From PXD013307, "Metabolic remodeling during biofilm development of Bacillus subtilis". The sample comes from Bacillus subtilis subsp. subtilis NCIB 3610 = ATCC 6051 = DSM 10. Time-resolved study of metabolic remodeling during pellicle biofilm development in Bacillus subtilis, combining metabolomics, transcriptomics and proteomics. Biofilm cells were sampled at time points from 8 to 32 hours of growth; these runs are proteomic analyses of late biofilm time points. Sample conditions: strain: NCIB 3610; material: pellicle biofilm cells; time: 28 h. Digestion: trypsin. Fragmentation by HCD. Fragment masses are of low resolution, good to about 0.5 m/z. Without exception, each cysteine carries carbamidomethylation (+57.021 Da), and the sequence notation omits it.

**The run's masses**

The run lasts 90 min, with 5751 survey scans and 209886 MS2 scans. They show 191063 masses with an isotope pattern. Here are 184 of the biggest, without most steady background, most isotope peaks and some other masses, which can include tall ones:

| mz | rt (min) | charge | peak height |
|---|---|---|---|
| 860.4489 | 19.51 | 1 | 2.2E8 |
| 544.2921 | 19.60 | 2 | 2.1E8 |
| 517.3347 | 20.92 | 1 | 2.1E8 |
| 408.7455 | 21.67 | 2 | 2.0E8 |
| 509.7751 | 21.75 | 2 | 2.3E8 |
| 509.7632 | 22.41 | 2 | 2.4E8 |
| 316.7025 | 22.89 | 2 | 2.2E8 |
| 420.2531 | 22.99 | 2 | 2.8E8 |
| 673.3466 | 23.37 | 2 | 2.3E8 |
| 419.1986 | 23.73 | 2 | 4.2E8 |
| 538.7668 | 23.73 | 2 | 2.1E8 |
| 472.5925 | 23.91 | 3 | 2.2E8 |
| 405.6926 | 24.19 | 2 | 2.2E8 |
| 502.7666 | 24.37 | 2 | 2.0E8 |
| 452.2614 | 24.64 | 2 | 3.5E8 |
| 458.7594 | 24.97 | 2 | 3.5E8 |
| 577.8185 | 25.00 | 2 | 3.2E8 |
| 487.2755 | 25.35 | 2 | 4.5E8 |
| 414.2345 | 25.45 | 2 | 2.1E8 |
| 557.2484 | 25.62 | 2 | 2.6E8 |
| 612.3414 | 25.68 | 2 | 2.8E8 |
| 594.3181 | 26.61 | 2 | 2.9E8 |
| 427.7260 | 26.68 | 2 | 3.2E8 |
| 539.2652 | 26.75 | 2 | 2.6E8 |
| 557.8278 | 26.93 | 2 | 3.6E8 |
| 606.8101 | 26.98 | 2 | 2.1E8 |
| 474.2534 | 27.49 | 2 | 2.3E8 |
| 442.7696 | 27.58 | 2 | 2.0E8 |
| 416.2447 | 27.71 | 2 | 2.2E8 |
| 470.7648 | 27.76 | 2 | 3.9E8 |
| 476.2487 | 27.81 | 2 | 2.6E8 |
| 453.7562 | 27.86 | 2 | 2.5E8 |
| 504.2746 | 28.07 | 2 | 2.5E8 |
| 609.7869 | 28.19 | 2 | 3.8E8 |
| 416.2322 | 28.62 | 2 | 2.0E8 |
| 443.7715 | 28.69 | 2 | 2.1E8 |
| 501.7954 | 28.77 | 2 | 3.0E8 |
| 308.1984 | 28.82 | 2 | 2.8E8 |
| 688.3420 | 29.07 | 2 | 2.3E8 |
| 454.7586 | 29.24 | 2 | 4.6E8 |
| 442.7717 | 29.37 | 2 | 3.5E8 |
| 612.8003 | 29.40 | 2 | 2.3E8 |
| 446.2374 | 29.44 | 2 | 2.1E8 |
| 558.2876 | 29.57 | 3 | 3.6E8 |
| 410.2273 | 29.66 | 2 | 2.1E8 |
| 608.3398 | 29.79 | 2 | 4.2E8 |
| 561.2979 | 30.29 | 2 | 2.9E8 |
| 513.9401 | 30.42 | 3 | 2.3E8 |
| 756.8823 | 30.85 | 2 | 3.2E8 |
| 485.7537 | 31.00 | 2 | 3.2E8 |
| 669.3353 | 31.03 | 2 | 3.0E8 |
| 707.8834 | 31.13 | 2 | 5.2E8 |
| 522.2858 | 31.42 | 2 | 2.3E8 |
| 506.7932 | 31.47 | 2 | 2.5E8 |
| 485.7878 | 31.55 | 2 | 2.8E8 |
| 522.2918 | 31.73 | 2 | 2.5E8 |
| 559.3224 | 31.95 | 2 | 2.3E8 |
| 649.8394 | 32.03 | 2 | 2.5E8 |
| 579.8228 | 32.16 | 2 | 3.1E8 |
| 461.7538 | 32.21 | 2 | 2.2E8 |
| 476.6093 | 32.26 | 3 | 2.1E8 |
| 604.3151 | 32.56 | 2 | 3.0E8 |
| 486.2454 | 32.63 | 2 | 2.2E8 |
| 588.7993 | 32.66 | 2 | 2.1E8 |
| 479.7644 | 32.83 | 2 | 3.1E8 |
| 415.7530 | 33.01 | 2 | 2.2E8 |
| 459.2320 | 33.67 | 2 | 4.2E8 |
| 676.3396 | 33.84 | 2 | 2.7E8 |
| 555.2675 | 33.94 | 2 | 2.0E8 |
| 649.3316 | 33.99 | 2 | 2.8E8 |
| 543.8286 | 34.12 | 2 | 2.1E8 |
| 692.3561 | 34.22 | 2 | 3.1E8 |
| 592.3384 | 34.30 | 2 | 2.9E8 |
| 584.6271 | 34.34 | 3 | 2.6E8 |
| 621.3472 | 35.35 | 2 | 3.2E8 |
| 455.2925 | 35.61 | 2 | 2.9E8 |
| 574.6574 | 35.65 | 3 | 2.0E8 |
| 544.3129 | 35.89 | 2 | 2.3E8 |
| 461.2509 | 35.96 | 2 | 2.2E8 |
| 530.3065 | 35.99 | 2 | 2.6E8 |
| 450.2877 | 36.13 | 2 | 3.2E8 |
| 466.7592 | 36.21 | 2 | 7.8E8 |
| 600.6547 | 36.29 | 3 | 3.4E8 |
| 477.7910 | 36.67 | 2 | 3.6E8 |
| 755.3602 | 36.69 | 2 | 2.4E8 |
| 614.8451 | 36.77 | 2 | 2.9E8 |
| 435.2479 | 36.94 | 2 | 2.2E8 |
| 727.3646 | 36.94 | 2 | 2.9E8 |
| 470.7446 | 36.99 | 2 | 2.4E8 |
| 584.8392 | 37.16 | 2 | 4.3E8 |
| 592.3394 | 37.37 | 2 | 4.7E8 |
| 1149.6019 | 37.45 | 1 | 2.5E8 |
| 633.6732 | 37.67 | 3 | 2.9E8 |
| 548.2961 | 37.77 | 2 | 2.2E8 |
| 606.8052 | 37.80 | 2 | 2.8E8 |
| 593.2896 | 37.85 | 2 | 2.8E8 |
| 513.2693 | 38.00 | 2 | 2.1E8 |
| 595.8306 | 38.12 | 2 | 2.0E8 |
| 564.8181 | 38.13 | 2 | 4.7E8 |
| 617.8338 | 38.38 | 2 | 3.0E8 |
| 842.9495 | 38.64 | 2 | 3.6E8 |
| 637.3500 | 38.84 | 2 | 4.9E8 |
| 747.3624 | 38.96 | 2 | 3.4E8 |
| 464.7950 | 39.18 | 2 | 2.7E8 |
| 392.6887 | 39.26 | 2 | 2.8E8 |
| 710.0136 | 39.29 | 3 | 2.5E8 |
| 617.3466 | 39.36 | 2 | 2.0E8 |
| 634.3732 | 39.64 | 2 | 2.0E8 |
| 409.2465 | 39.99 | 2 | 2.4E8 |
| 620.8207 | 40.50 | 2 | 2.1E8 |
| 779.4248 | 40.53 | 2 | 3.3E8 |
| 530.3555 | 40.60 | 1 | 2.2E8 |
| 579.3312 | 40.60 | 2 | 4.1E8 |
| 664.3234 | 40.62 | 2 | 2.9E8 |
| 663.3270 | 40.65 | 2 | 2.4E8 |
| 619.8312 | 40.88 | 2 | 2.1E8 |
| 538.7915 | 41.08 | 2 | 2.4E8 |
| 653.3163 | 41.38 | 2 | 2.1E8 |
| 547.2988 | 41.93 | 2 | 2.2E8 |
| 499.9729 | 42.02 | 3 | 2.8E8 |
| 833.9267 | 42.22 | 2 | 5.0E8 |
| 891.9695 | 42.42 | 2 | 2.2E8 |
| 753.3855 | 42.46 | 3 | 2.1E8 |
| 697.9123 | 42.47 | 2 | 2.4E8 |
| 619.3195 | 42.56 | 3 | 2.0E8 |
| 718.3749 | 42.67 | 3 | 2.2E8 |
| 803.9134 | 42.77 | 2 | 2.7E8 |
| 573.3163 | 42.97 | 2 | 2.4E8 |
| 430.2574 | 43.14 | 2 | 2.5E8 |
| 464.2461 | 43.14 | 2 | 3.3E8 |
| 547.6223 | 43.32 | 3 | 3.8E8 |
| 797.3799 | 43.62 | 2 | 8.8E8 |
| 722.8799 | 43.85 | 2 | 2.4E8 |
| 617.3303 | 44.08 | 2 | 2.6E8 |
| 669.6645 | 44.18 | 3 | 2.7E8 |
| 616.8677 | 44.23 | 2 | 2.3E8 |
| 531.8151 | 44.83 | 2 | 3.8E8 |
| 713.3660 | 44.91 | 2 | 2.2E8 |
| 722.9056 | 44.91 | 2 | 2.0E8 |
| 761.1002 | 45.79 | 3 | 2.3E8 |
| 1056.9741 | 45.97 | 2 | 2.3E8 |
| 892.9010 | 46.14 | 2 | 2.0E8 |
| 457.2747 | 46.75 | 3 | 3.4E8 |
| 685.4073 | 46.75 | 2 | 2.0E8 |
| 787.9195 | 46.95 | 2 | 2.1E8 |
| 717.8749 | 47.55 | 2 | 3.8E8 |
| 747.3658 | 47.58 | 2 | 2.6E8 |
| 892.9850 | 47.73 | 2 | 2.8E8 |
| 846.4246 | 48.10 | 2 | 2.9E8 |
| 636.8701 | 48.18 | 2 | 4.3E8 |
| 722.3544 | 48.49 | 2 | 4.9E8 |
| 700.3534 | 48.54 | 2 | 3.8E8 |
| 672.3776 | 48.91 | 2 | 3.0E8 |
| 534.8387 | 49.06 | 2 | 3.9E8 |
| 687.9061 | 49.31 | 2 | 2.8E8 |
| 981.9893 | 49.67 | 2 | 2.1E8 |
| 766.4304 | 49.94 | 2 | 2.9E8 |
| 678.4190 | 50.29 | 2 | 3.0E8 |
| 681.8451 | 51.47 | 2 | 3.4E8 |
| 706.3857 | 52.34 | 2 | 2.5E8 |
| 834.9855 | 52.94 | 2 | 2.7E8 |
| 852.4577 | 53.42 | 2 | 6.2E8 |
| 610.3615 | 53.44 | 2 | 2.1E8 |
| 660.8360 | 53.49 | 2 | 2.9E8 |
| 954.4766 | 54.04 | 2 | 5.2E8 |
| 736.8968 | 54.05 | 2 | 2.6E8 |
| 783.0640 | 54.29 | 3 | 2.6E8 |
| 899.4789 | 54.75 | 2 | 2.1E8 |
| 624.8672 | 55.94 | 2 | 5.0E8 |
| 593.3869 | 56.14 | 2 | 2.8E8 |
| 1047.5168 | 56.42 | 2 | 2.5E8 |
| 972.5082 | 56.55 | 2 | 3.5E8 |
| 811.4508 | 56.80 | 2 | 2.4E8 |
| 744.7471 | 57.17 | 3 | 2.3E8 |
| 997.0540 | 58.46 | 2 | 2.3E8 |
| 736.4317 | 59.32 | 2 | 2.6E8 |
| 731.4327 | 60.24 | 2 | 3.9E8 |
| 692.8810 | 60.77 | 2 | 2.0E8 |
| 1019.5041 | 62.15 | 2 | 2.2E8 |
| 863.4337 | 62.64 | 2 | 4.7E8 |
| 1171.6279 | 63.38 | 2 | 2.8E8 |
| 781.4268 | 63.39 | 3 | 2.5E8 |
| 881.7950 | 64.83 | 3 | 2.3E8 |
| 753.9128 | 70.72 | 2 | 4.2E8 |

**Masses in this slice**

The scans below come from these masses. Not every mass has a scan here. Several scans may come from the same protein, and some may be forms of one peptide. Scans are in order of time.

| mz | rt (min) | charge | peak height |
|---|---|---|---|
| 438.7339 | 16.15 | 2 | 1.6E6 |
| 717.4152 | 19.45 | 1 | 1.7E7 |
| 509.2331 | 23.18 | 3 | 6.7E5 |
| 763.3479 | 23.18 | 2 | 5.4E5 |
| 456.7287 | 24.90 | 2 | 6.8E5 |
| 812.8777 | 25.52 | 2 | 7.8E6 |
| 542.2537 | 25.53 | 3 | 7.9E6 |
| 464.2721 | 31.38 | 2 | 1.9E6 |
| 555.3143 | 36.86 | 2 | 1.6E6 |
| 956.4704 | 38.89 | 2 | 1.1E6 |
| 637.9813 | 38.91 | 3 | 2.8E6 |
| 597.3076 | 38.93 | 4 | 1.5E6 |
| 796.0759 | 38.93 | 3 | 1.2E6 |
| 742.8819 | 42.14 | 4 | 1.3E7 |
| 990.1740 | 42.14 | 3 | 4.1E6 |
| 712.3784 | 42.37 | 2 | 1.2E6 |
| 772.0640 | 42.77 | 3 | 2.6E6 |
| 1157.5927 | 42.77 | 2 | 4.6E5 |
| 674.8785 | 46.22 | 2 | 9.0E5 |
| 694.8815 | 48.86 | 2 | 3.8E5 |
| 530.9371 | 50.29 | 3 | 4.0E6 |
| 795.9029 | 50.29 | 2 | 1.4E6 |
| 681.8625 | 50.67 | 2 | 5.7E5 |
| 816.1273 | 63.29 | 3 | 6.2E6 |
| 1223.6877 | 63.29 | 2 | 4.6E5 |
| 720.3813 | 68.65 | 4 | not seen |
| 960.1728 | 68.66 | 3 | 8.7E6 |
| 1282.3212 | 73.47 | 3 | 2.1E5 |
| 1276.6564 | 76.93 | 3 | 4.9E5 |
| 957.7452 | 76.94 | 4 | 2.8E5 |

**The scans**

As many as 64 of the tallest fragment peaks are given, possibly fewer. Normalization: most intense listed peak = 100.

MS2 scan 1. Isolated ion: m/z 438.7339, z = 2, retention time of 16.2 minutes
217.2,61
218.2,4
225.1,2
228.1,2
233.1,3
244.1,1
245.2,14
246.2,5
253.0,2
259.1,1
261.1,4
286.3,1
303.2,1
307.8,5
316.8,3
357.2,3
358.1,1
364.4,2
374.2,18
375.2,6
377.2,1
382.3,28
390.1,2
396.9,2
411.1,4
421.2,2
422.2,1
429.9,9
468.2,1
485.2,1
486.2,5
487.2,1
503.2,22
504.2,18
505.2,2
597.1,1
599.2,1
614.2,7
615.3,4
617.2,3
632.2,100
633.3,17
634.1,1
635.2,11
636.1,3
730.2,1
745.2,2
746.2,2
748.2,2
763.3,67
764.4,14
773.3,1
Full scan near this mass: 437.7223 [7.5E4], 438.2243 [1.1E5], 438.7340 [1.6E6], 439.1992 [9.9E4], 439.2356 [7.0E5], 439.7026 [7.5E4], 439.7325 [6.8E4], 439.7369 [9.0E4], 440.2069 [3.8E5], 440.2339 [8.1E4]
Sequence: IMEEARK, firm, 99%
Source protein: scyllo-inositol 2-dehydrogenase (NADP(+)) IolU (iolU, O05265)
Ion assignments:
- 632.2: y5
- 316.8: y5 2+
- 763.3: y6 +M
- 382.3: y6 2+
- 245.2: b2 +IM
- 486.2: y4-NH3
- 614.2: y5-H2O
- 228.1: b2-NH3
- 217.2: a2
- 374.2: b3 or y3
- 503.2: y4 or b4
- 429.9: precursor-H2O 2+
- 487.2: y4-NH3 M+1
- 633.3: y5 M+1
- 764.4: y6 M+1

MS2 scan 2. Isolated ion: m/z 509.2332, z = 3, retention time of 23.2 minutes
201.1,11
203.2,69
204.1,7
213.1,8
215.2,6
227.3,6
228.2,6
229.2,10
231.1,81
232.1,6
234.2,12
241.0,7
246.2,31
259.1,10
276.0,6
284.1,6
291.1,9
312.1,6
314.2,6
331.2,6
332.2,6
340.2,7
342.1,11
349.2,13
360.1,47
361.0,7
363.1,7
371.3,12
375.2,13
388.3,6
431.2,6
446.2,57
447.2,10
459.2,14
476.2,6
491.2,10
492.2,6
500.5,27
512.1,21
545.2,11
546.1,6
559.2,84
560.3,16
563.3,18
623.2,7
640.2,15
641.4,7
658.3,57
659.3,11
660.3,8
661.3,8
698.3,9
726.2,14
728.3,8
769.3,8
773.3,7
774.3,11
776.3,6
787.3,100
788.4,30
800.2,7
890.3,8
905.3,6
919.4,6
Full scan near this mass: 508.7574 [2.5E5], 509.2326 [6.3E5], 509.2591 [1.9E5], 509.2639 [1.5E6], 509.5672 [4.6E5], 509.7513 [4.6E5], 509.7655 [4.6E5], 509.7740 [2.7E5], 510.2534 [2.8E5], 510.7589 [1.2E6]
Sequence: RFTASYCQYSSR, firm, 99%
Source protein: scyllo-inositol 2-dehydrogenase (NADP(+)) IolU (iolU, O05265)
Ion assignments:
- 349.2: y3 +SSR
- 512.1: y4 +Y
- 640.2: y5 +Q
- 800.2: y6 +C
- 203.2: b3 2+ +RFT
- 476.2: b4 +A
- 563.3: b5 +S
- 726.2: b6 +Y
- 623.2: y5-NH3
- 459.2: b4-NH3
- 545.2: b5-H2O
- 276.0: a2

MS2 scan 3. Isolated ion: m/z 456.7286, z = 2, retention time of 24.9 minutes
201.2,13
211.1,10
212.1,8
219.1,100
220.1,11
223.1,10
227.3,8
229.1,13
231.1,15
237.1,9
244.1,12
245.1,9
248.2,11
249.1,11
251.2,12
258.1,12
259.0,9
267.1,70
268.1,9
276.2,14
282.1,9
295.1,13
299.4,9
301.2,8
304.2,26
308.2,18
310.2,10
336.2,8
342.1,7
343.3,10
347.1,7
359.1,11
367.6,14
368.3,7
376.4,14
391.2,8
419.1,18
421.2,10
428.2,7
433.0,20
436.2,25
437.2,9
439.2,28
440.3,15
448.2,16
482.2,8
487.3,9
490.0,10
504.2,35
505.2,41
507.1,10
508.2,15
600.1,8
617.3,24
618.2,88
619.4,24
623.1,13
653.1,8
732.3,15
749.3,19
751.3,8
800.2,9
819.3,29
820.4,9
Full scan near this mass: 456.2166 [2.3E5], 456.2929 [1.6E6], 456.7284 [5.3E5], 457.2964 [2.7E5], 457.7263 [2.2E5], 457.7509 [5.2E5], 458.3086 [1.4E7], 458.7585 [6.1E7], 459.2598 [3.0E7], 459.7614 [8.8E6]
Sequence: YMLGTAEK, firm, 98%
Source protein: UPF0398 protein YpsA (ypsA, P50838)
Ion assignments:
- 276.2: y2 +EK
- 347.1: y3 +A
- 448.2: y4 +T
- 505.2: y5 +G
- 618.2: y6 +L
- 749.3: y7 +M
- 295.1: b2 +YM
- 258.1: y2-H2O
- 732.3: y7-NH3
- 391.2: b3-NH3
- 267.1: a2
- 619.4: y6 M+1

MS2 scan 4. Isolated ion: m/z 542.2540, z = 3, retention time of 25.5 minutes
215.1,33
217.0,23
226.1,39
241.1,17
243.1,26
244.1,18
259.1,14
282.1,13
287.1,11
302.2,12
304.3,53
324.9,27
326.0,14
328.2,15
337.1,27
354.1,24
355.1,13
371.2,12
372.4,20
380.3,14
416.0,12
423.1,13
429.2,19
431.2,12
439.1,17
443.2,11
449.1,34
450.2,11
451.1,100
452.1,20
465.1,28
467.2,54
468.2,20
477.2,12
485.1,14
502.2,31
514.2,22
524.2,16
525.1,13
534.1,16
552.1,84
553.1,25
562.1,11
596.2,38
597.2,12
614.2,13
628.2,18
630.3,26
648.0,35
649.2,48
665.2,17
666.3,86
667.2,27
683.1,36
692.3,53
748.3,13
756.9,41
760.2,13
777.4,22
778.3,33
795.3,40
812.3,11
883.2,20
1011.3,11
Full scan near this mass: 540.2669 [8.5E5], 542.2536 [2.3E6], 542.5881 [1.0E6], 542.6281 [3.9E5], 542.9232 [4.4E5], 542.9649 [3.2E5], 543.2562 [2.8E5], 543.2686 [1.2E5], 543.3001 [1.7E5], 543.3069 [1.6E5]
Sequence: ENKLESEENTFER, firm, 99%
Source protein: scyllo-inositol 2-dehydrogenase (NADP(+)) IolU (iolU, O05265)
Ion assignments:
- 304.3: y2 +ER
- 451.1: y3 +F
- 552.1: y4 +T
- 666.3: y5 +N
- 795.3: y6 +E
- 1011.3: y8 +SE
- 748.3: y12 2+
- 485.1: b4
- 243.1: b4 2+
- 614.2: b5 +E
- 287.1: y2-NH3
- 649.2: y5-NH3
- 354.1: b3-H2O
- 467.2: b4-H2O
- 596.2: b5-H2O
- 812.3: b7-H2O
- 452.1: y3 M+1
- 553.1: y4 M+1
- 667.2: y5 M+1

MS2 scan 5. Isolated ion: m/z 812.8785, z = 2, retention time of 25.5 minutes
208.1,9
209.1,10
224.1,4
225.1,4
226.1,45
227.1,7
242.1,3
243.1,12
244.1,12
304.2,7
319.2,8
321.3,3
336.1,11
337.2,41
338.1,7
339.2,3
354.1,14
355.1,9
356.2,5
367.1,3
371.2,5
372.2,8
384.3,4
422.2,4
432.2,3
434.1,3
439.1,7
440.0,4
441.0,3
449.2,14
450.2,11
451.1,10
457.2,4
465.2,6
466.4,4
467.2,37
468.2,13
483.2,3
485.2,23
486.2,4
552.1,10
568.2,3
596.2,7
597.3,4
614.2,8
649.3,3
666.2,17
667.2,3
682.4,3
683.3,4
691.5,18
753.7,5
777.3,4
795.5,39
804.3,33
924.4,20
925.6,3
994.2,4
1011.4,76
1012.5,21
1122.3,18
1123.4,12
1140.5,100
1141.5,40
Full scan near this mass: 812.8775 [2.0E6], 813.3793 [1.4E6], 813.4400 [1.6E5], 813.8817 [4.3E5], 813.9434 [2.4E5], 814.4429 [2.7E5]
Same neutral mass as scan 4, at another charge and at about the same time. Shared peaks include scan 4's b4, b5, y2, y3, y4, y5, y6 and y8.
Sequence: ENKLESEENTFER, firm, 99%
Source protein: scyllo-inositol 2-dehydrogenase (NADP(+)) IolU (iolU, O05265)
Ion assignments:
- 304.2: y2 +ER
- 451.1: y3 +F
- 552.1: y4 +T
- 666.2: y5 +N
- 795.5: y6 +E
- 924.4: y7 +E
- 1011.4: y8 +S
- 1140.5: y9 +E
- 691.5: y11 2+ +KL
- 372.2: b3 +ENK
- 485.2: b4 +L
- 614.2: b5 +E
- 434.1: y3-NH3
- 649.3: y5-NH3
- 777.3: y6-H2O
- 1122.3: y9-H2O
- 226.1: b2-H2O
- 354.1: b3-H2O
- 467.2: b4-H2O
- 596.2: b5-H2O
- 683.3: b6-H2O
- 457.2: a4
- 804.3: precursor-H2O 2+
- 486.2: b4 M+1
- 667.2: y5 M+1
- 1012.5: y8 M+1
- 1141.5: y9 M+1

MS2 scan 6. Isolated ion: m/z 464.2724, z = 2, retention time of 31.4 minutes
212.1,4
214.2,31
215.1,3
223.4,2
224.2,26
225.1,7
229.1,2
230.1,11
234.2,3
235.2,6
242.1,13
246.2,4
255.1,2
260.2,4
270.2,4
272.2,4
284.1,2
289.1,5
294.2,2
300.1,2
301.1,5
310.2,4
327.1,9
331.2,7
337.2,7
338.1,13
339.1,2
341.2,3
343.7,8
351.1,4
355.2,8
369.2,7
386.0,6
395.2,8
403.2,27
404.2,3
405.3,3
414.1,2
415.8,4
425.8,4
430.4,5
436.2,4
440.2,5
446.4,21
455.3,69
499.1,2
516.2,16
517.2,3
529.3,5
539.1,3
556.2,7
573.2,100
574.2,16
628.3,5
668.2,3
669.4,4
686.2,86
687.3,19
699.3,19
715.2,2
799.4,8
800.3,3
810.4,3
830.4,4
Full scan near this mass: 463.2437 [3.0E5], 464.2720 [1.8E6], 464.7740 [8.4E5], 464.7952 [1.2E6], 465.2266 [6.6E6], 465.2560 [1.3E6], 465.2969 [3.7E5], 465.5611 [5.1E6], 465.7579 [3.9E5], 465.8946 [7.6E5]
Sequence: QLLGLNNR, firm, 99%
Source protein: Phosphoribosylglycinamide formyltransferase (purN, P12040)
Ion assignments:
- 289.1: y2 +NR
- 403.2: y3 +N
- 516.2: y4 +L
- 573.2: y5 +G
- 686.2: y6 +L
- 799.4: y7 +L
- 242.1: b2 +QL
- 355.2: b3 +L
- 556.2: y5-NH3
- 224.2: b2-H2O
- 337.2: b3-H2O
- 338.1: b3-NH3
- 395.2: b4-NH3
- 214.2: a2
- 327.1: a3
- 455.3: precursor-H2O 2+
- 404.2: y3 M+1
- 517.2: y4 M+1
- 574.2: y5 M+1
- 687.3: y6 M+1
- 800.3: y7 M+1

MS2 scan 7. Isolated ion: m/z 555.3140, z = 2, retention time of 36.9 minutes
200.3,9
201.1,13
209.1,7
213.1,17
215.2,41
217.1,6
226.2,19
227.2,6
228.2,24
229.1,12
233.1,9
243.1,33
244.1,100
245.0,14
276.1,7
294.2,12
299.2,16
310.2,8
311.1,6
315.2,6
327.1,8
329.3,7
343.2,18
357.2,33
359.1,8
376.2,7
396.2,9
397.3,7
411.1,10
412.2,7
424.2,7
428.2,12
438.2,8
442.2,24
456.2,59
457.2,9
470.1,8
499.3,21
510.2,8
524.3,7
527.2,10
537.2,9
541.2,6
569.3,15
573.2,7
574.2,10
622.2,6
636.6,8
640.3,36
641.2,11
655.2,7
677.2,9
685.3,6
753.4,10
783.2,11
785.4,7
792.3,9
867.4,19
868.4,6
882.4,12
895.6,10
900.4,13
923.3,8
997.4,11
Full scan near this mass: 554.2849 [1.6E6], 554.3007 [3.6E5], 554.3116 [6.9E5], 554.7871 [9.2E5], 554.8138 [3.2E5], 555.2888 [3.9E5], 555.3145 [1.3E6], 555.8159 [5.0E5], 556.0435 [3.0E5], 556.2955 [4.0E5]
Sequence: LENIAIPDPK, firm, 99%
Source protein: scyllo-inositol 2-dehydrogenase (NADP(+)) IolU (iolU, O05265)
Ion assignments:
- 244.1: y2 +PK
- 359.1: y3 +D
- 456.2: y4 +P
- 569.3: y5 +I
- 640.3: y6 +A
- 753.4: y7 +I
- 867.4: y8 +N
- 243.1: b2 +LE
- 357.2: b3 +N
- 470.1: b4 +I
- 541.2: b5 +A
- 226.2: y2-H2O
- 438.2: y4-H2O
- 524.3: b5-NH3
- 215.2: a2
- 329.3: a3
- 442.2: a4
- 457.2: y4 M+1
- 641.2: y6 M+1
- 868.4: y8 M+1

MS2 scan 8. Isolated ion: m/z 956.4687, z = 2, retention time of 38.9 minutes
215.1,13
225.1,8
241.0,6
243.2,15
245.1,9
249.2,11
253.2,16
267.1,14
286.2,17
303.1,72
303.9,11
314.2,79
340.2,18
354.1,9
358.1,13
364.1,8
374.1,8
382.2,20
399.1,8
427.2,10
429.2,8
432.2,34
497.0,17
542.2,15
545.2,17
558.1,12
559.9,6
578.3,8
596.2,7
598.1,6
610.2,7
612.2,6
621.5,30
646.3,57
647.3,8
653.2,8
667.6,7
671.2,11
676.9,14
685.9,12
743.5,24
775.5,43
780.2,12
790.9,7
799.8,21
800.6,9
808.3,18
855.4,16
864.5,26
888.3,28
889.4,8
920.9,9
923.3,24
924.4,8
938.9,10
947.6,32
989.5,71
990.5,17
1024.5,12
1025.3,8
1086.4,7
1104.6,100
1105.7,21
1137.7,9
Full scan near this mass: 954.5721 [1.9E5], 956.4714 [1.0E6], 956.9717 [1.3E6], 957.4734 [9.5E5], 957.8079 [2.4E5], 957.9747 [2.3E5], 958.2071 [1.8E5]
Sequence: AIEIDEHDTLETIEQR, firm, 99%
Source protein: Phosphoribosylglycinamide formyltransferase (purN, P12040)
Ion assignments:
- 303.1: y2 +QR
- 432.2: y3 +E
- 545.2: y4 +I
- 646.3: y5 +T
- 775.5: y6 +E
- 888.3: y7 +L
- 989.5: y8 +T
- 1104.6: y9 +D
- 621.5: y10 2+ +H
- 685.9: y11 2+ +E
- 743.5: y12 2+ +D
- 799.8: y13 2+ +I
- 864.5: y14 2+ +E
- 920.9: y15 2+ +I
- 314.2: b3 +AIE
- 427.2: b4 +I
- 542.2: b5 +D
- 671.2: b6 +E
- 808.3: b7 +H
- 923.3: b8 +D
- 1024.5: b9 +T
- 1086.4: y9-H2O
- 612.2: y10-H2O 2+
- 790.9: y13-H2O 2+
- 653.2: b6-H2O
- 286.2: a3
- 947.6: precursor-H2O 2+
- 647.3: y5 M+1
- 889.4: y7 M+1
- 924.4: b8 M+1
- 990.5: y8 M+1
- 1025.3: b9 M+1
- 1105.7: y9 M+1

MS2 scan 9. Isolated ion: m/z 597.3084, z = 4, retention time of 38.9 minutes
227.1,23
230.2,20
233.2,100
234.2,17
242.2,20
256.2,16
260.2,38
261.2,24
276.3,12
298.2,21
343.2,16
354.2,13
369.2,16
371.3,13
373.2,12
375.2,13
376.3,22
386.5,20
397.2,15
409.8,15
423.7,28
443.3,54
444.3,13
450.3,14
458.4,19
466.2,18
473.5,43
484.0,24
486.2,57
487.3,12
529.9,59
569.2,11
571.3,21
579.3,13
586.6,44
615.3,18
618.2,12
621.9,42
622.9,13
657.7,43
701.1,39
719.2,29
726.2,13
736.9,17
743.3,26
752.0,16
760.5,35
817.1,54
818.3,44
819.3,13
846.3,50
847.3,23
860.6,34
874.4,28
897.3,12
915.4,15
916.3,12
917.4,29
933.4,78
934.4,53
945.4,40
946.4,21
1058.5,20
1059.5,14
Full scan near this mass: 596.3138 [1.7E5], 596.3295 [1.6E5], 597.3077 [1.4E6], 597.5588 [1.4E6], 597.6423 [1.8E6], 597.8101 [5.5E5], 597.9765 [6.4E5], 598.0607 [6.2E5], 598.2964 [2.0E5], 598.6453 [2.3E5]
Sequence: LKEENWDASAALLVCDKPQAK, firm, 99%
Source protein: Phosphoribosylglycinamide formyltransferase (purN, P12040)
Ion assignments:
- 443.3: y4
- 571.3: y5 +K
- 846.3: y7 +CD
- 423.7: y7 2+
- 945.4: y8 +V
- 473.5: y8 2+
- 1058.5: y9 +L
- 586.6: y10 2+ +L
- 621.9: y11 2+ +A
- 657.7: y12 2+ +A
- 701.1: y13 2+ +S
- 736.9: y14 2+ +A
- 242.2: b2 +LK
- 371.3: b3 +E
- 915.4: b7
- 458.4: b7 2+
- 354.2: b3-NH3
- 897.3: b7-H2O
- 343.2: a3
- 529.9: y15 3+ or y9 2+
- 444.3: y4 M+1
- 847.3: y7 M+1
- 946.4: y8 M+1
- 1059.5: y9 M+1

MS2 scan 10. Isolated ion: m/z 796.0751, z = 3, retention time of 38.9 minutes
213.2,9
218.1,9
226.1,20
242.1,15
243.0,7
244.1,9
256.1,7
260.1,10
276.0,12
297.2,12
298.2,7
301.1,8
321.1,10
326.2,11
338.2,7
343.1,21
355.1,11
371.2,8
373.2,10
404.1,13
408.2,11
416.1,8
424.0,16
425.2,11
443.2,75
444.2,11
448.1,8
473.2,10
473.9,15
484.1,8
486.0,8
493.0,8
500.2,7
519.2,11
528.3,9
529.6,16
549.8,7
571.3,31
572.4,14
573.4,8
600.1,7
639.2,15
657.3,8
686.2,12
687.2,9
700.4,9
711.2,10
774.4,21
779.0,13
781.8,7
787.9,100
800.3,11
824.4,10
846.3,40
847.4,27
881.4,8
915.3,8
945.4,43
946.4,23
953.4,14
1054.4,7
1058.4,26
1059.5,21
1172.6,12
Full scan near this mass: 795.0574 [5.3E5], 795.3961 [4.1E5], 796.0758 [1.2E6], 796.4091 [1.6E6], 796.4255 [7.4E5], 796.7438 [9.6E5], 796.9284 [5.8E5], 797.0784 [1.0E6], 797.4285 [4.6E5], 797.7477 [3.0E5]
The same neutral mass as scan 9, in a different charge state and at about the same time. The peaks in common include that scan's b7, y4, y5, y7, y8, y8 2+, y9 and y12 2+.
Sequence: LKEENWDASAALLVCDKPQAK, firm, 99%
Source protein: Phosphoribosylglycinamide formyltransferase (purN, P12040)
Ion assignments:
- 218.1: y2 +AK
- 443.2: y4 +PQ
- 571.3: y5 +K
- 686.2: y6 +D
- 846.3: y7 +C
- 945.4: y8 +V
- 473.2: y8 2+
- 1058.4: y9 +L
- 657.3: y12 2+ +AAL
- 242.1: b2 +LK
- 371.2: b3 +E
- 500.2: b4 +E
- 800.3: b6 +NW
- 915.3: b7 +D
- 343.1: a3
- 529.6: y15 3+ or y9 2+
- 444.2: y4 M+1
- 572.4: y5 M+1
- 847.4: y7 M+1
- 946.4: y8 M+1
- 1059.5: y9 M+1

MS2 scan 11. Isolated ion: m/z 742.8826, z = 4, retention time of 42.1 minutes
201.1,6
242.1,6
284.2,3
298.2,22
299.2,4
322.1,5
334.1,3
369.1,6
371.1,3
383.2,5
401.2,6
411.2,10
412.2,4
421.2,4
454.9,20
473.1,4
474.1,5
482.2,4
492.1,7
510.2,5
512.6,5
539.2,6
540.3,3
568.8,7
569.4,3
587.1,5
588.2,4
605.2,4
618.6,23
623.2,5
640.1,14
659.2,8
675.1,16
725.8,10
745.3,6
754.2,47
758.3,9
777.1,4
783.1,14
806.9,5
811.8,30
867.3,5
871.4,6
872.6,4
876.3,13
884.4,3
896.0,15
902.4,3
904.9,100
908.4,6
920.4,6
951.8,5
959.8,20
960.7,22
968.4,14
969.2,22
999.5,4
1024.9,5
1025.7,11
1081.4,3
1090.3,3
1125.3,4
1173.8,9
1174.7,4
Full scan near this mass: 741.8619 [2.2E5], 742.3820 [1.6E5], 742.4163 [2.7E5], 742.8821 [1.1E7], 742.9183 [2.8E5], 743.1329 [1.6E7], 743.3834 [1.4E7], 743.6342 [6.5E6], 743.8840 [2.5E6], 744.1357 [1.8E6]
Sequence: ISTSYAPAEIQGEDGTIVIDTIHRPER, firm, 99%
Source protein: scyllo-inositol 2-dehydrogenase (NADP(+)) IolU (iolU, O05265)
Ion assignments:
- 401.2: y3 +PER
- 908.4: y7
- 454.9: y7 2+
- 618.6: y10 2+ +VID
- 675.1: y11 2+ +I
- 725.8: y12 2+ +T
- 754.2: y13 2+ +G
- 811.8: y14 2+ +D
- 876.3: y15 2+ +E
- 904.9: y16 2+ +G
- 968.4: y17 2+ +Q
- 1125.3: y20 2+ +AEI
- 1173.8: y21 2+ +P
- 783.1: y21 3+
- 201.1: b2 +IS
- 623.2: b6
- 920.4: b9 +PAE
- 383.2: y3-H2O
- 959.8: y17-H2O 2+
- 284.2: b3-H2O
- 371.1: b4-H2O
- 605.2: b6-H2O
- 902.4: b9-H2O

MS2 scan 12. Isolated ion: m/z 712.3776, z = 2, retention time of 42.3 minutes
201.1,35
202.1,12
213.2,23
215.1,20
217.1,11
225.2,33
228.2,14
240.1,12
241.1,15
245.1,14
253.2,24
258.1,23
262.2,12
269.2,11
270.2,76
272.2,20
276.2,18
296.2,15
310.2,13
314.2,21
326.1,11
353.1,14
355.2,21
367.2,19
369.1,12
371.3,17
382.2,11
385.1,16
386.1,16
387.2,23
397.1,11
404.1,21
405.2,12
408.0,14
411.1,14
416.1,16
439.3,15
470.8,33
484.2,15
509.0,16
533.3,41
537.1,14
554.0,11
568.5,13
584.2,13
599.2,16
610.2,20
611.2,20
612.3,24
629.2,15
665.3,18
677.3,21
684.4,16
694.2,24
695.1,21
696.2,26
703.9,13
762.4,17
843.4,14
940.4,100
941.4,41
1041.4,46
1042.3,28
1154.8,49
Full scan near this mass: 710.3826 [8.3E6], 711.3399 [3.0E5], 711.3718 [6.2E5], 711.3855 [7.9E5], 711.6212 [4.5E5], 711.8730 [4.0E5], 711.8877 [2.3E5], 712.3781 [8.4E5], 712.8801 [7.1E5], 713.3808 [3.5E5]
Sequence: VAVITPFYEQEK, firm, 99%
Source protein: UPF0398 protein YpsA (ypsA, P50838)
Ion assignments:
- 276.2: y2 +EK
- 404.1: y3 +Q
- 533.3: y4 +E
- 696.2: y5 +Y
- 843.4: y6 +F
- 940.4: y7 +P
- 470.8: y7 2+
- 1041.4: y8 +T
- 270.2: b3 +VAV
- 484.2: b5 +IT
- 258.1: y2-H2O
- 386.1: y3-H2O
- 387.2: y3-NH3
- 355.2: a4
- 941.4: y7 M+1
- 1042.3: y8 M+1

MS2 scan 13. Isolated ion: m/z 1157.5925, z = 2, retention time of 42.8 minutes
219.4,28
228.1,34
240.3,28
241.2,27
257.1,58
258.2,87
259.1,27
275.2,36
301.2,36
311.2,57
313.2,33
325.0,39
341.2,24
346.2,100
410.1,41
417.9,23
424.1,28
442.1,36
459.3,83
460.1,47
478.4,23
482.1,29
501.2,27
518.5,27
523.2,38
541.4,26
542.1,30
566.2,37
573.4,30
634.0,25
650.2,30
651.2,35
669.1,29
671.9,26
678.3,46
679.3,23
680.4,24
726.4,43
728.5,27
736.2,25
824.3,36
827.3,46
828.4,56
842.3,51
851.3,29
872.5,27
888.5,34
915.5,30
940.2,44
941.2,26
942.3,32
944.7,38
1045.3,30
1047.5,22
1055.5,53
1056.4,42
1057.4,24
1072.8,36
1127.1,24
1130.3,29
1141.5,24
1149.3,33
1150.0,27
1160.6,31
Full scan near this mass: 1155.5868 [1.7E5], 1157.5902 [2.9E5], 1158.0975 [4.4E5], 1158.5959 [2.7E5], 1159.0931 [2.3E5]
Sequence: VAGITVHYVDEGMDTGPIIAQK, firm, 99%
Source protein: Phosphoribosylglycinamide formyltransferase (purN, P12040)
Ion assignments:
- 275.2: y2 +QK
- 346.2: y3 +A
- 459.3: y4 +I
- 726.4: y7 +GPI
- 827.3: y8 +T
- 942.3: y9 +D
- 1130.3: y11 +GM
- 1072.8: y20 2+
- 228.1: b3 +VAG
- 341.2: b4 +I
- 442.1: b5 +T
- 541.4: b6 +V
- 678.3: b7 +H
- 1055.5: b10 +YVD
- 257.1: y2-H2O
- 728.5: y14-H2O 2+
- 424.1: b5-H2O
- 523.2: b6-H2O
- 679.3: b7 M+1
- 1056.4: b10 M+1

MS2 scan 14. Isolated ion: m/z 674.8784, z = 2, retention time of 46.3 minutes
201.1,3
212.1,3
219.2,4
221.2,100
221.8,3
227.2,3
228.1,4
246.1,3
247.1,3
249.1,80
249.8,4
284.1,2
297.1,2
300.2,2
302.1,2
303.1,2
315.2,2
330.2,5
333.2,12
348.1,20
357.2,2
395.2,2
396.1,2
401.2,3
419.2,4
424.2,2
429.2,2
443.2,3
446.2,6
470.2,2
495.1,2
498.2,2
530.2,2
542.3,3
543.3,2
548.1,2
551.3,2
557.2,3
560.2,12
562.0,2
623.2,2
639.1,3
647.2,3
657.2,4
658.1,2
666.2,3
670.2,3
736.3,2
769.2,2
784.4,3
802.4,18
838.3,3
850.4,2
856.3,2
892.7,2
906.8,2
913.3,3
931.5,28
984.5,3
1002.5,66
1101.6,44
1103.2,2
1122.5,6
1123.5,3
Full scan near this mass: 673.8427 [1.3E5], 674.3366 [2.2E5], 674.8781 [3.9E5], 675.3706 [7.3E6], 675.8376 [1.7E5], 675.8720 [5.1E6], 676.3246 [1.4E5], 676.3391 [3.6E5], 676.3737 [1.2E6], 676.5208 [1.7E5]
Sequence: LIGDTLLQAYGGK, fair, 75%; or KWKVNQFDAVI selected as M+1, speculative, 5%; or something unlisted, speculative, 20%
Source protein: Phosphoribosylglycinamide formyltransferase (purN, P12040), if the peptide is right
Ion assignments, taking the likeliest candidate:
- 424.2: y4
- 495.1: y5 +A
- 623.2: y6 +Q
- 736.3: y7 +L
- 1122.5: y11
- 227.2: b2 +LI
- 1123.5: y11 M+1

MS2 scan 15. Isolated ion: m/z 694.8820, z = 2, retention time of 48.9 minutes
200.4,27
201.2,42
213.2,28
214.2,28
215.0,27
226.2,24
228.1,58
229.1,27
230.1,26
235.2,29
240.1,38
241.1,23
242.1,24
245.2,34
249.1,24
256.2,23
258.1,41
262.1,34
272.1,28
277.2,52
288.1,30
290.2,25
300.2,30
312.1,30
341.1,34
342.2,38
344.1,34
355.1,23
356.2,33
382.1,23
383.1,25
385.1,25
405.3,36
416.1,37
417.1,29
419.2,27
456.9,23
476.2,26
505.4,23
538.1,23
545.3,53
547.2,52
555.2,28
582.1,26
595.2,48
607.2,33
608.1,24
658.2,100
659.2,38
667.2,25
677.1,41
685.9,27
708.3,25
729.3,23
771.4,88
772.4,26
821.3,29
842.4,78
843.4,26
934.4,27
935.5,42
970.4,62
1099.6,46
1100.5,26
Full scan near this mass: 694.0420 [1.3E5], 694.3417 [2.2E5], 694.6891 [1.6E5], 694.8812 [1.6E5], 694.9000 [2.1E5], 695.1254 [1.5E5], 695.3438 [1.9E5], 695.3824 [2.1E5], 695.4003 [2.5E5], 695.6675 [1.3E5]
Sequence: AAFEQAIIEQLR, firm, 99%
Source protein: Phosphoribosylglycinamide formyltransferase (purN, P12040)
Ion assignments:
- 288.1: y2 +LR
- 416.1: y3 +Q
- 545.3: y4 +E
- 658.2: y5 +I
- 771.4: y6 +I
- 842.4: y7 +A
- 970.4: y8 +Q
- 1099.6: y9 +E
- 290.2: b3 +AAF
- 419.2: b4 +E
- 547.2: b5 +Q
- 272.1: b3-H2O
- 262.1: a3
- 685.9: precursor-H2O 2+
- 659.2: y5 M+1
- 772.4: y6 M+1
- 843.4: y7 M+1
- 1100.5: y9 M+1

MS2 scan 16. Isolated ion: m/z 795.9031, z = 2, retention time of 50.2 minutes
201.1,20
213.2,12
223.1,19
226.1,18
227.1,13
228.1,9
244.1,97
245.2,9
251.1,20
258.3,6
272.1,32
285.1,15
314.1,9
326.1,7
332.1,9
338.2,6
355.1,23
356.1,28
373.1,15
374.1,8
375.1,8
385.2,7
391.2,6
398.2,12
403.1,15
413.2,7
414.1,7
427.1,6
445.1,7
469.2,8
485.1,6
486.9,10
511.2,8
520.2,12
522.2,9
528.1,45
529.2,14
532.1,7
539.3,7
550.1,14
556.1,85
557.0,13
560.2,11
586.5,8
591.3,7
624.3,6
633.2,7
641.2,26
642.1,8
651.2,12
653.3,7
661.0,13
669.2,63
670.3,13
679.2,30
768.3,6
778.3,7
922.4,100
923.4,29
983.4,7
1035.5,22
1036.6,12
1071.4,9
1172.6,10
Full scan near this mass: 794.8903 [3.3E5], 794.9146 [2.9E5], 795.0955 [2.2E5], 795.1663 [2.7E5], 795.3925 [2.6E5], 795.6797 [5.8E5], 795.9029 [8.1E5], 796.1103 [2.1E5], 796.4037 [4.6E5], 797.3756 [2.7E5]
Sequence: AEAFHIPSFAFEPK, firm, 99%
Source protein: Phosphoribosylglycinamide formyltransferase (purN, P12040)
Ion assignments:
- 244.1: y2 +PK
- 373.1: y3 +E
- 520.2: y4 +F
- 591.3: y5 +A
- 413.2: y7 2+ +SF
- 922.4: y8 +P
- 1035.5: y9 +I
- 1172.6: y10 +H
- 201.1: b2 +AE
- 272.1: b3 +A
- 556.1: b5 +FH
- 669.2: b6 +I
- 427.1: b8 2+ +PS
- 1071.4: b10 +FA
- 226.1: y2-H2O
- 355.1: y3-H2O
- 356.1: y3-NH3
- 651.2: b6-H2O
- 983.4: b9-NH3
- 391.2: a4
- 528.1: a5
- 641.2: a6
- 557.0: b5 M+1
- 670.3: b6 M+1
- 923.4: y8 M+1
- 1036.6: y9 M+1

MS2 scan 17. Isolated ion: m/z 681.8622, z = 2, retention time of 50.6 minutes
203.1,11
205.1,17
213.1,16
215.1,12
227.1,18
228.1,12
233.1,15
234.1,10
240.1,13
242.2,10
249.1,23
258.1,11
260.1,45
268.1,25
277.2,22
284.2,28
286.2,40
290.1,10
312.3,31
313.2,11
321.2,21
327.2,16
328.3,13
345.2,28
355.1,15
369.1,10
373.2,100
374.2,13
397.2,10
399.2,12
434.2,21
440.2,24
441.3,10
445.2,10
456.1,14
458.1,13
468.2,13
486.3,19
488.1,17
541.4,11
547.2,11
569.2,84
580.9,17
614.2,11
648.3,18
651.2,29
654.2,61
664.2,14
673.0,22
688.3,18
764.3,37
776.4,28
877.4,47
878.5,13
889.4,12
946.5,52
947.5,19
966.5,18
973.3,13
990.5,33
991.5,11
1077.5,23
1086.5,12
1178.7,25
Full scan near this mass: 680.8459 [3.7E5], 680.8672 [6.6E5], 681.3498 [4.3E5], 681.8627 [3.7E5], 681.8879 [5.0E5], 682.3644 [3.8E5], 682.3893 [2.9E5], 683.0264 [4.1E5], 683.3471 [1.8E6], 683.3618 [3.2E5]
Sequence: SDGLLLLYDPEK, firm, 99%
Source protein: UPF0398 protein YpsA (ypsA, P50838)
Ion assignments:
- 488.1: y4
- 651.2: y5 +Y
- 764.3: y6 +L
- 877.4: y7 +L
- 990.5: y8 +L
- 580.9: y10 2+ +GL
- 203.1: b2 +SD
- 260.1: b3 +G
- 486.3: b5 +LL
- 258.1: y2-H2O
- 1086.5: y9-NH3
- 468.2: b5-H2O
- 345.2: a4
- 355.1: b4-H2O or y3-H2O
- 373.2: y3 or b4
- 673.0: precursor-H2O 2+
- 878.5: y7 M+1
- 991.5: y8 M+1

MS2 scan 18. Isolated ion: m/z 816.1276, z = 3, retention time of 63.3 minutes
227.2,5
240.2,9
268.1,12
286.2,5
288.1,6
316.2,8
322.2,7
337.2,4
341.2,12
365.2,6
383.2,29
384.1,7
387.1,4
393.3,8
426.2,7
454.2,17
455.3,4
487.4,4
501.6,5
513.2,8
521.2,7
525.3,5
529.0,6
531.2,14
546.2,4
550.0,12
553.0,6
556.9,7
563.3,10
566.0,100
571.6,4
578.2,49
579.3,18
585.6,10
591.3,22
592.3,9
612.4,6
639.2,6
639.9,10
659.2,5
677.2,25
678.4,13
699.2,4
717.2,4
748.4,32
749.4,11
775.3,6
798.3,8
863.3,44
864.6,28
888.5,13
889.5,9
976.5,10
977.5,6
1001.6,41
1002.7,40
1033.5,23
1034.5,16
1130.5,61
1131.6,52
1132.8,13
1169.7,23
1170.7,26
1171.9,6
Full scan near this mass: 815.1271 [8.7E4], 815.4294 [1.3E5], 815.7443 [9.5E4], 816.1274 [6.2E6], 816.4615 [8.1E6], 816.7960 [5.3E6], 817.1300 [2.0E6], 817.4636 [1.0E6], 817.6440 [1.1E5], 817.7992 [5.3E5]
Sequence: IINIHPSLLPAFPGIDAVGQAFR, firm, 99%
Source protein: Phosphoribosylglycinamide formyltransferase (purN, P12040)
Ion assignments:
- 322.2: y2 +FR
- 393.3: y3 +A
- 521.2: y4 +Q
- 578.2: y5 +G
- 677.2: y6 +V
- 748.4: y7 +A
- 863.3: y8 +D
- 976.5: y9 +I
- 1033.5: y10 +G
- 1130.5: y11 +P
- 566.0: y11 2+
- 227.2: b2 +II
- 341.2: b3 +N
- 454.2: b4 +I
- 591.3: b5 +H
- 775.3: b7 +PS
- 888.5: b8 +L
- 1001.6: b9 +L
- 550.0: b10 2+ +P
- 1169.7: b11 +A
- 585.6: b11 2+
- 556.9: y11-H2O 2+
- 426.2: a4
- 563.3: a5
- 455.3: b4 M+1
- 579.3: y5 M+1
- 592.3: b5 M+1
- 678.4: y6 M+1
- 749.4: y7 M+1
- 889.5: b8 M+1
- 977.5: y9 M+1
- 1034.5: y10 M+1
- 1131.6: y11 M+1

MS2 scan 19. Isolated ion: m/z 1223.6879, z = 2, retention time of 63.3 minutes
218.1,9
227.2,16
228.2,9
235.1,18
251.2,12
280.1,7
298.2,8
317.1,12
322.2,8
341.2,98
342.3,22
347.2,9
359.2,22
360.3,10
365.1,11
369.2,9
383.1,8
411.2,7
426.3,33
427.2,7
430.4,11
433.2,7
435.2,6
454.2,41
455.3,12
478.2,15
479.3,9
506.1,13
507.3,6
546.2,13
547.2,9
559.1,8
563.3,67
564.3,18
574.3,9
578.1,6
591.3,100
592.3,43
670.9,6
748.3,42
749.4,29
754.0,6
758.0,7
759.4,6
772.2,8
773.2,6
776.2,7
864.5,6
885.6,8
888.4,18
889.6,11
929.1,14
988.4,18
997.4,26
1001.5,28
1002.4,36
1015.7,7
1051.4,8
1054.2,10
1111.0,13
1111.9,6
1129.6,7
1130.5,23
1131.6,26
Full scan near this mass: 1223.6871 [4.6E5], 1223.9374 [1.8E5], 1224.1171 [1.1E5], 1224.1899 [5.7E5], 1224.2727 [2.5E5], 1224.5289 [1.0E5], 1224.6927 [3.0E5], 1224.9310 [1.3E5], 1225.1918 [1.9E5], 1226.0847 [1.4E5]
The same neutral mass as scan 18, in a different charge state and at about the same time. The peaks in common include scan 18's b3, b4, b5, b8, b9, y2, y7 and y11.
Sequence: IINIHPSLLPAFPGIDAVGQAFR, firm, 99%
Source protein: Phosphoribosylglycinamide formyltransferase (purN, P12040)
Ion assignments:
- 322.2: y2 +FR
- 748.3: y7
- 1130.5: y11
- 341.2: b3 +IIN
- 454.2: b4 +I
- 591.3: b5 +H
- 888.4: b8 +PSL
- 1001.5: b9 +L
- 574.3: b5-NH3
- 426.3: a4
- 563.3: a5
- 455.3: b4 M+1
- 592.3: b5 M+1
- 889.6: b8 M+1

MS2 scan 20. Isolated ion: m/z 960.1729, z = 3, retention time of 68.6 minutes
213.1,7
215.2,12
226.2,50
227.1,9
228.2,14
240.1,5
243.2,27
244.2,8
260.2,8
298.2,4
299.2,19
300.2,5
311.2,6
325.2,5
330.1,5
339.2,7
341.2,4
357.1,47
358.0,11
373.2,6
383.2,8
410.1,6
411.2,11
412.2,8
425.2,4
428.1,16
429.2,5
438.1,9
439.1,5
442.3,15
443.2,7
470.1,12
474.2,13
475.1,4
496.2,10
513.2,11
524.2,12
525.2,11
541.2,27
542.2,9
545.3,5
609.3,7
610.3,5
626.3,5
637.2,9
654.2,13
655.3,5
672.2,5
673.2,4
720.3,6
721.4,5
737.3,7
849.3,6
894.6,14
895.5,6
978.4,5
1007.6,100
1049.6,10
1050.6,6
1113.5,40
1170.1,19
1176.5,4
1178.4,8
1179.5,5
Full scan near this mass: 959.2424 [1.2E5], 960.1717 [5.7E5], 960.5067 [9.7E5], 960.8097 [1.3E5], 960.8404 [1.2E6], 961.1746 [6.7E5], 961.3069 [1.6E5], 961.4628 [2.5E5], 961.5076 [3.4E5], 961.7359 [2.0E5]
Compared with scan 7, this peptide measures about 1768.88 Da heavier. Recurring here: scan 7's b3, b4 and b5.
Sequence: LENIAIPDPKPAMFYEAEEFVTLIK, firm, 99%
Source protein: scyllo-inositol 2-dehydrogenase (NADP(+)) IolU (iolU, O05265)
Ion assignments:
- 260.2: y2 +IK
- 373.2: y3 +L
- 474.2: y4 +T
- 720.3: y6 +FV
- 425.2: y7 2+ +E
- 978.4: y8 +E
- 1049.6: y9 +A
- 1178.4: y10 +E
- 894.6: y15 2+
- 1113.5: y19 2+
- 357.1: b3 +LEN
- 470.1: b4 +I
- 541.2: b5 +A
- 654.2: b6 +I
- 339.2: b3-H2O
- 524.2: b5-NH3
- 513.2: a5
- 626.3: a6
- 243.2: b2 or y2-NH3
- 358.0: b3 M+1
- 475.1: y4 M+1
- 542.2: b5 M+1
- 655.3: b6 M+1
- 1050.6: y9 M+1
- 1179.5: y10 M+1

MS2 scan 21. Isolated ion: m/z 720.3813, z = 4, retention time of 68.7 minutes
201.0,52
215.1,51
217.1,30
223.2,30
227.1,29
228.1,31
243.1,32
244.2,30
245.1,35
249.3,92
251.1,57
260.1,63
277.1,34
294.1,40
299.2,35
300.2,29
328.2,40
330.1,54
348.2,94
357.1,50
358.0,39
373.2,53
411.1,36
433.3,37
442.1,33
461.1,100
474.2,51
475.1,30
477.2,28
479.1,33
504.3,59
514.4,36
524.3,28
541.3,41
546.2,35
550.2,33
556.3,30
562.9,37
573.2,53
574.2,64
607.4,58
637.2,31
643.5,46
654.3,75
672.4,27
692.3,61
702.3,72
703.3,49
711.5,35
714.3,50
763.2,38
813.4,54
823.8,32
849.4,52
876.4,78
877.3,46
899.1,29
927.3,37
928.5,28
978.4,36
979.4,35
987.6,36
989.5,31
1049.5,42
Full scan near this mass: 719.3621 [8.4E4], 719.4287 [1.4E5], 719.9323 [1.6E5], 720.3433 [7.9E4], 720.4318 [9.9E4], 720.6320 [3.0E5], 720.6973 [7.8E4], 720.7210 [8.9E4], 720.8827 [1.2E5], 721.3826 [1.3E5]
The same neutral mass as scan 20, at another charge and at about the same time. Shared peaks include scan 20's b3, b5, b6, y2, y3, y4, y8 and y9.
Sequence: LENIAIPDPKPAMFYEAEEFVTLIK, firm, 99%
Source protein: scyllo-inositol 2-dehydrogenase (NADP(+)) IolU (iolU, O05265)
Ion assignments:
- 260.1: y2 +IK
- 373.2: y3 +L
- 474.2: y4 +T
- 849.4: y7 +EFV
- 978.4: y8 +E
- 1049.5: y9 +A
- 243.1: b2 +LE
- 357.1: b3 +N
- 541.3: b5 +IA
- 654.3: b6 +I
- 546.2: b10 2+
- 556.3: y5-NH3
- 524.3: b5-NH3
- 215.1: a2

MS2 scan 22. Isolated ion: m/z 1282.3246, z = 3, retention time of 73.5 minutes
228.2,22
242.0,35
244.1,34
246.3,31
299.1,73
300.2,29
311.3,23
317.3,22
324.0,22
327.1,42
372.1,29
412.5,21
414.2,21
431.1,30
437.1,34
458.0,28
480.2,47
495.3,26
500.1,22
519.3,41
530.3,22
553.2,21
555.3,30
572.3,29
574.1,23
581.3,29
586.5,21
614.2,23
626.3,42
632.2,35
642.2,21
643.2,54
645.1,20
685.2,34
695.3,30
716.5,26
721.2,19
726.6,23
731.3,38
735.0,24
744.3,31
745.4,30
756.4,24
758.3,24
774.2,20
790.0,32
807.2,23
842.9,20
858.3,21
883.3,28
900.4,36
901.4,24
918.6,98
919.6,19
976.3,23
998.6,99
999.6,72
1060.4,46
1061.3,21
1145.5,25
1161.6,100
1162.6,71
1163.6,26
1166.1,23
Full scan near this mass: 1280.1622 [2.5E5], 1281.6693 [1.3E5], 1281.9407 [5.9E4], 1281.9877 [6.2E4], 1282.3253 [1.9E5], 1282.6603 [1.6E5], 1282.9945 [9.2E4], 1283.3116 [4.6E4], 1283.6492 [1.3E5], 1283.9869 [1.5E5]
Sequence: SGTVLNAFQPELSNGSLM[Oxidation]DIGVYCIYPAVVLFGAPK selected as M+1, good, 85%; or something unlisted, speculative, 15%
Source protein: scyllo-inositol 2-dehydrogenase (NADP(+)) IolU (iolU, O05265)
Ion assignments:
- 244.1: y2 +PK
- 372.1: y4 +GA
- 519.3: y5 +F
- 632.2: y6 +L
- 731.3: y7 +V
- 998.6: y10 +PAV
- 1161.6: y11 +Y
- 581.3: y11 2+
- 458.0: b5
- 572.3: b6 +N
- 643.2: b7 +A
- 918.6: b9 +FQ
- 327.1: b4-H2O
- 555.3: b6-NH3
- 900.4: b9-H2O
- 901.4: b9-H2O M+1
- 919.6: b9 M+1
- 999.6: y10 M+1
- 1162.6: y11 M+1

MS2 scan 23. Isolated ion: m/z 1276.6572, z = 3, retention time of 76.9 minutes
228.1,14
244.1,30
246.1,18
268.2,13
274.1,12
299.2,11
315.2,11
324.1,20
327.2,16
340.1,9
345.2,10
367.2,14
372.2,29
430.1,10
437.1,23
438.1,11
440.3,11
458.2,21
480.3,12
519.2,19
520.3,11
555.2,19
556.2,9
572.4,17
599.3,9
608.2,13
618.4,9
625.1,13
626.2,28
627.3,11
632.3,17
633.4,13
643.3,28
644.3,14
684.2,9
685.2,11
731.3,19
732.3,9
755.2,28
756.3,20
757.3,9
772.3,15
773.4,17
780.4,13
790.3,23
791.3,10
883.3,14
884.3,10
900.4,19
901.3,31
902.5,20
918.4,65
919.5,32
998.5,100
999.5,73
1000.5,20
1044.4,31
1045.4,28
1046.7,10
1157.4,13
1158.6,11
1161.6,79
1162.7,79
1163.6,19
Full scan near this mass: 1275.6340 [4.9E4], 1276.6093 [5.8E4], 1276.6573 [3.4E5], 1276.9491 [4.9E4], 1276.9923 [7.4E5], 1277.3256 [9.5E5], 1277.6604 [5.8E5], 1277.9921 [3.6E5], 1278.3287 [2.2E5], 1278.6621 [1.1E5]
Sequence: SGTVLNAFQPELSNGSLMDIGVYCIYPAVVLFGAPK, good, 90%
Source protein: scyllo-inositol 2-dehydrogenase (NADP(+)) IolU (iolU, O05265)
Ion assignments:
- 244.1: y2 +PK
- 315.2: y3 +A
- 372.2: y4 +G
- 519.2: y5 +F
- 632.3: y6 +L
- 731.3: y7 +V
- 998.5: y10 +PAV
- 1161.6: y11 +Y
- 246.1: b3 +SGT
- 345.2: b4 +V
- 458.2: b5 +L
- 643.3: b7 +NA
- 790.3: b8 +F
- 918.4: b9 +Q
- 555.2: b6-NH3
- 626.2: b7-NH3
- 773.4: b8-NH3
- 900.4: b9-H2O
- 901.3: y9 or b9-NH3
- 556.2: b6-NH3 M+1
- 627.3: b7-NH3 M+1
- 644.3: b7 M+1
- 732.3: y7 M+1
- 791.3: b8 M+1
- 919.5: b9 M+1
- 999.5: y10 M+1

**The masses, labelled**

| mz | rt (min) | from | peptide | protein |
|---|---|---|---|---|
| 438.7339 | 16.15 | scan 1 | IMEEARK | iolU |
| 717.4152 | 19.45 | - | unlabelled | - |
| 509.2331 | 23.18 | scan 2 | RFTASYCQYSSR | iolU |
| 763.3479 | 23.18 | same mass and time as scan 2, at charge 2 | RFTASYCQYSSR | iolU |
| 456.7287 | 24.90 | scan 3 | YMLGTAEK | ypsA |
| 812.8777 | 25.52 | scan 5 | ENKLESEENTFER | iolU |
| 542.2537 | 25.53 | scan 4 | ENKLESEENTFER | iolU |
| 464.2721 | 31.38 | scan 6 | QLLGLNNR | purN |
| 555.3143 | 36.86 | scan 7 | LENIAIPDPK | iolU |
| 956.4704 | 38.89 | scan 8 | AIEIDEHDTLETIEQR | purN |
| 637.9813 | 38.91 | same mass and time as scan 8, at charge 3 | AIEIDEHDTLETIEQR | purN |
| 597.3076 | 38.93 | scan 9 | LKEENWDASAALLVCDKPQAK | purN |
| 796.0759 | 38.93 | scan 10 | LKEENWDASAALLVCDKPQAK | purN |
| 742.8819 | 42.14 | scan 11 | ISTSYAPAEIQGEDGTIVIDTIHRPER | iolU |
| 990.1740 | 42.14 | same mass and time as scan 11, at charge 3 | ISTSYAPAEIQGEDGTIVIDTIHRPER | iolU |
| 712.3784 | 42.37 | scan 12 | VAVITPFYEQEK | ypsA |
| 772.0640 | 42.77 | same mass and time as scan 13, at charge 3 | VAGITVHYVDEGMDTGPIIAQK | purN |
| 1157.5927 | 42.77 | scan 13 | VAGITVHYVDEGMDTGPIIAQK | purN |
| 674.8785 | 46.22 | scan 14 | LIGDTLLQAYGGK (uncertain) | purN, if the peptide is right |
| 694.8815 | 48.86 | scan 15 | AAFEQAIIEQLR | purN |
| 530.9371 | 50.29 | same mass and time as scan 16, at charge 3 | AEAFHIPSFAFEPK | purN |
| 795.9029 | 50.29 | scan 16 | AEAFHIPSFAFEPK | purN |
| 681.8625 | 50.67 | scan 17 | SDGLLLLYDPEK | ypsA |
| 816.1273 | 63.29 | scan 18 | IINIHPSLLPAFPGIDAVGQAFR | purN |
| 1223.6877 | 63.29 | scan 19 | IINIHPSLLPAFPGIDAVGQAFR | purN |
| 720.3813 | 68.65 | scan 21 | LENIAIPDPKPAMFYEAEEFVTLIK | iolU |
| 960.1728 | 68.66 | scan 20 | LENIAIPDPKPAMFYEAEEFVTLIK | iolU |
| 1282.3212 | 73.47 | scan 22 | SGTVLNAFQPELSNGSLM[Oxidation]DIGVYCIYPAVVLFGAPK selected as M+1 | iolU |
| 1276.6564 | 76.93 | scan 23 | SGTVLNAFQPELSNGSLMDIGVYCIYPAVVLFGAPK | iolU |
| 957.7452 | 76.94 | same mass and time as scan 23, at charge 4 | SGTVLNAFQPELSNGSLMDIGVYCIYPAVVLFGAPK | iolU |

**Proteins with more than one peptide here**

- Scans 1, 2, 4, 5, 7, 11, 20, 21, 22 and 23: 7 peptides of scyllo-inositol 2-dehydrogenase (NADP(+)) IolU (iolU, O05265). These scans cover residues 144-155, 161-196, 231-257, 267-304 and 311-317 of its 328 residues.
- Scans 3, 12 and 17: 3 peptides of UPF0398 protein YpsA (ypsA, P50838). These scans cover residues 74-85, 130-141 and 147-154 of its 180 residues.
- Scans 6, 8, 9, 10, 13, 15, 16, 18 and 19: 7 peptides of Phosphoribosylglycinamide formyltransferase (purN, P12040). These scans cover residues 22-42, 47-60, 66-77, 105-127, 132-169 and 184-191 of its 195 residues. Scan 14 may belong here too.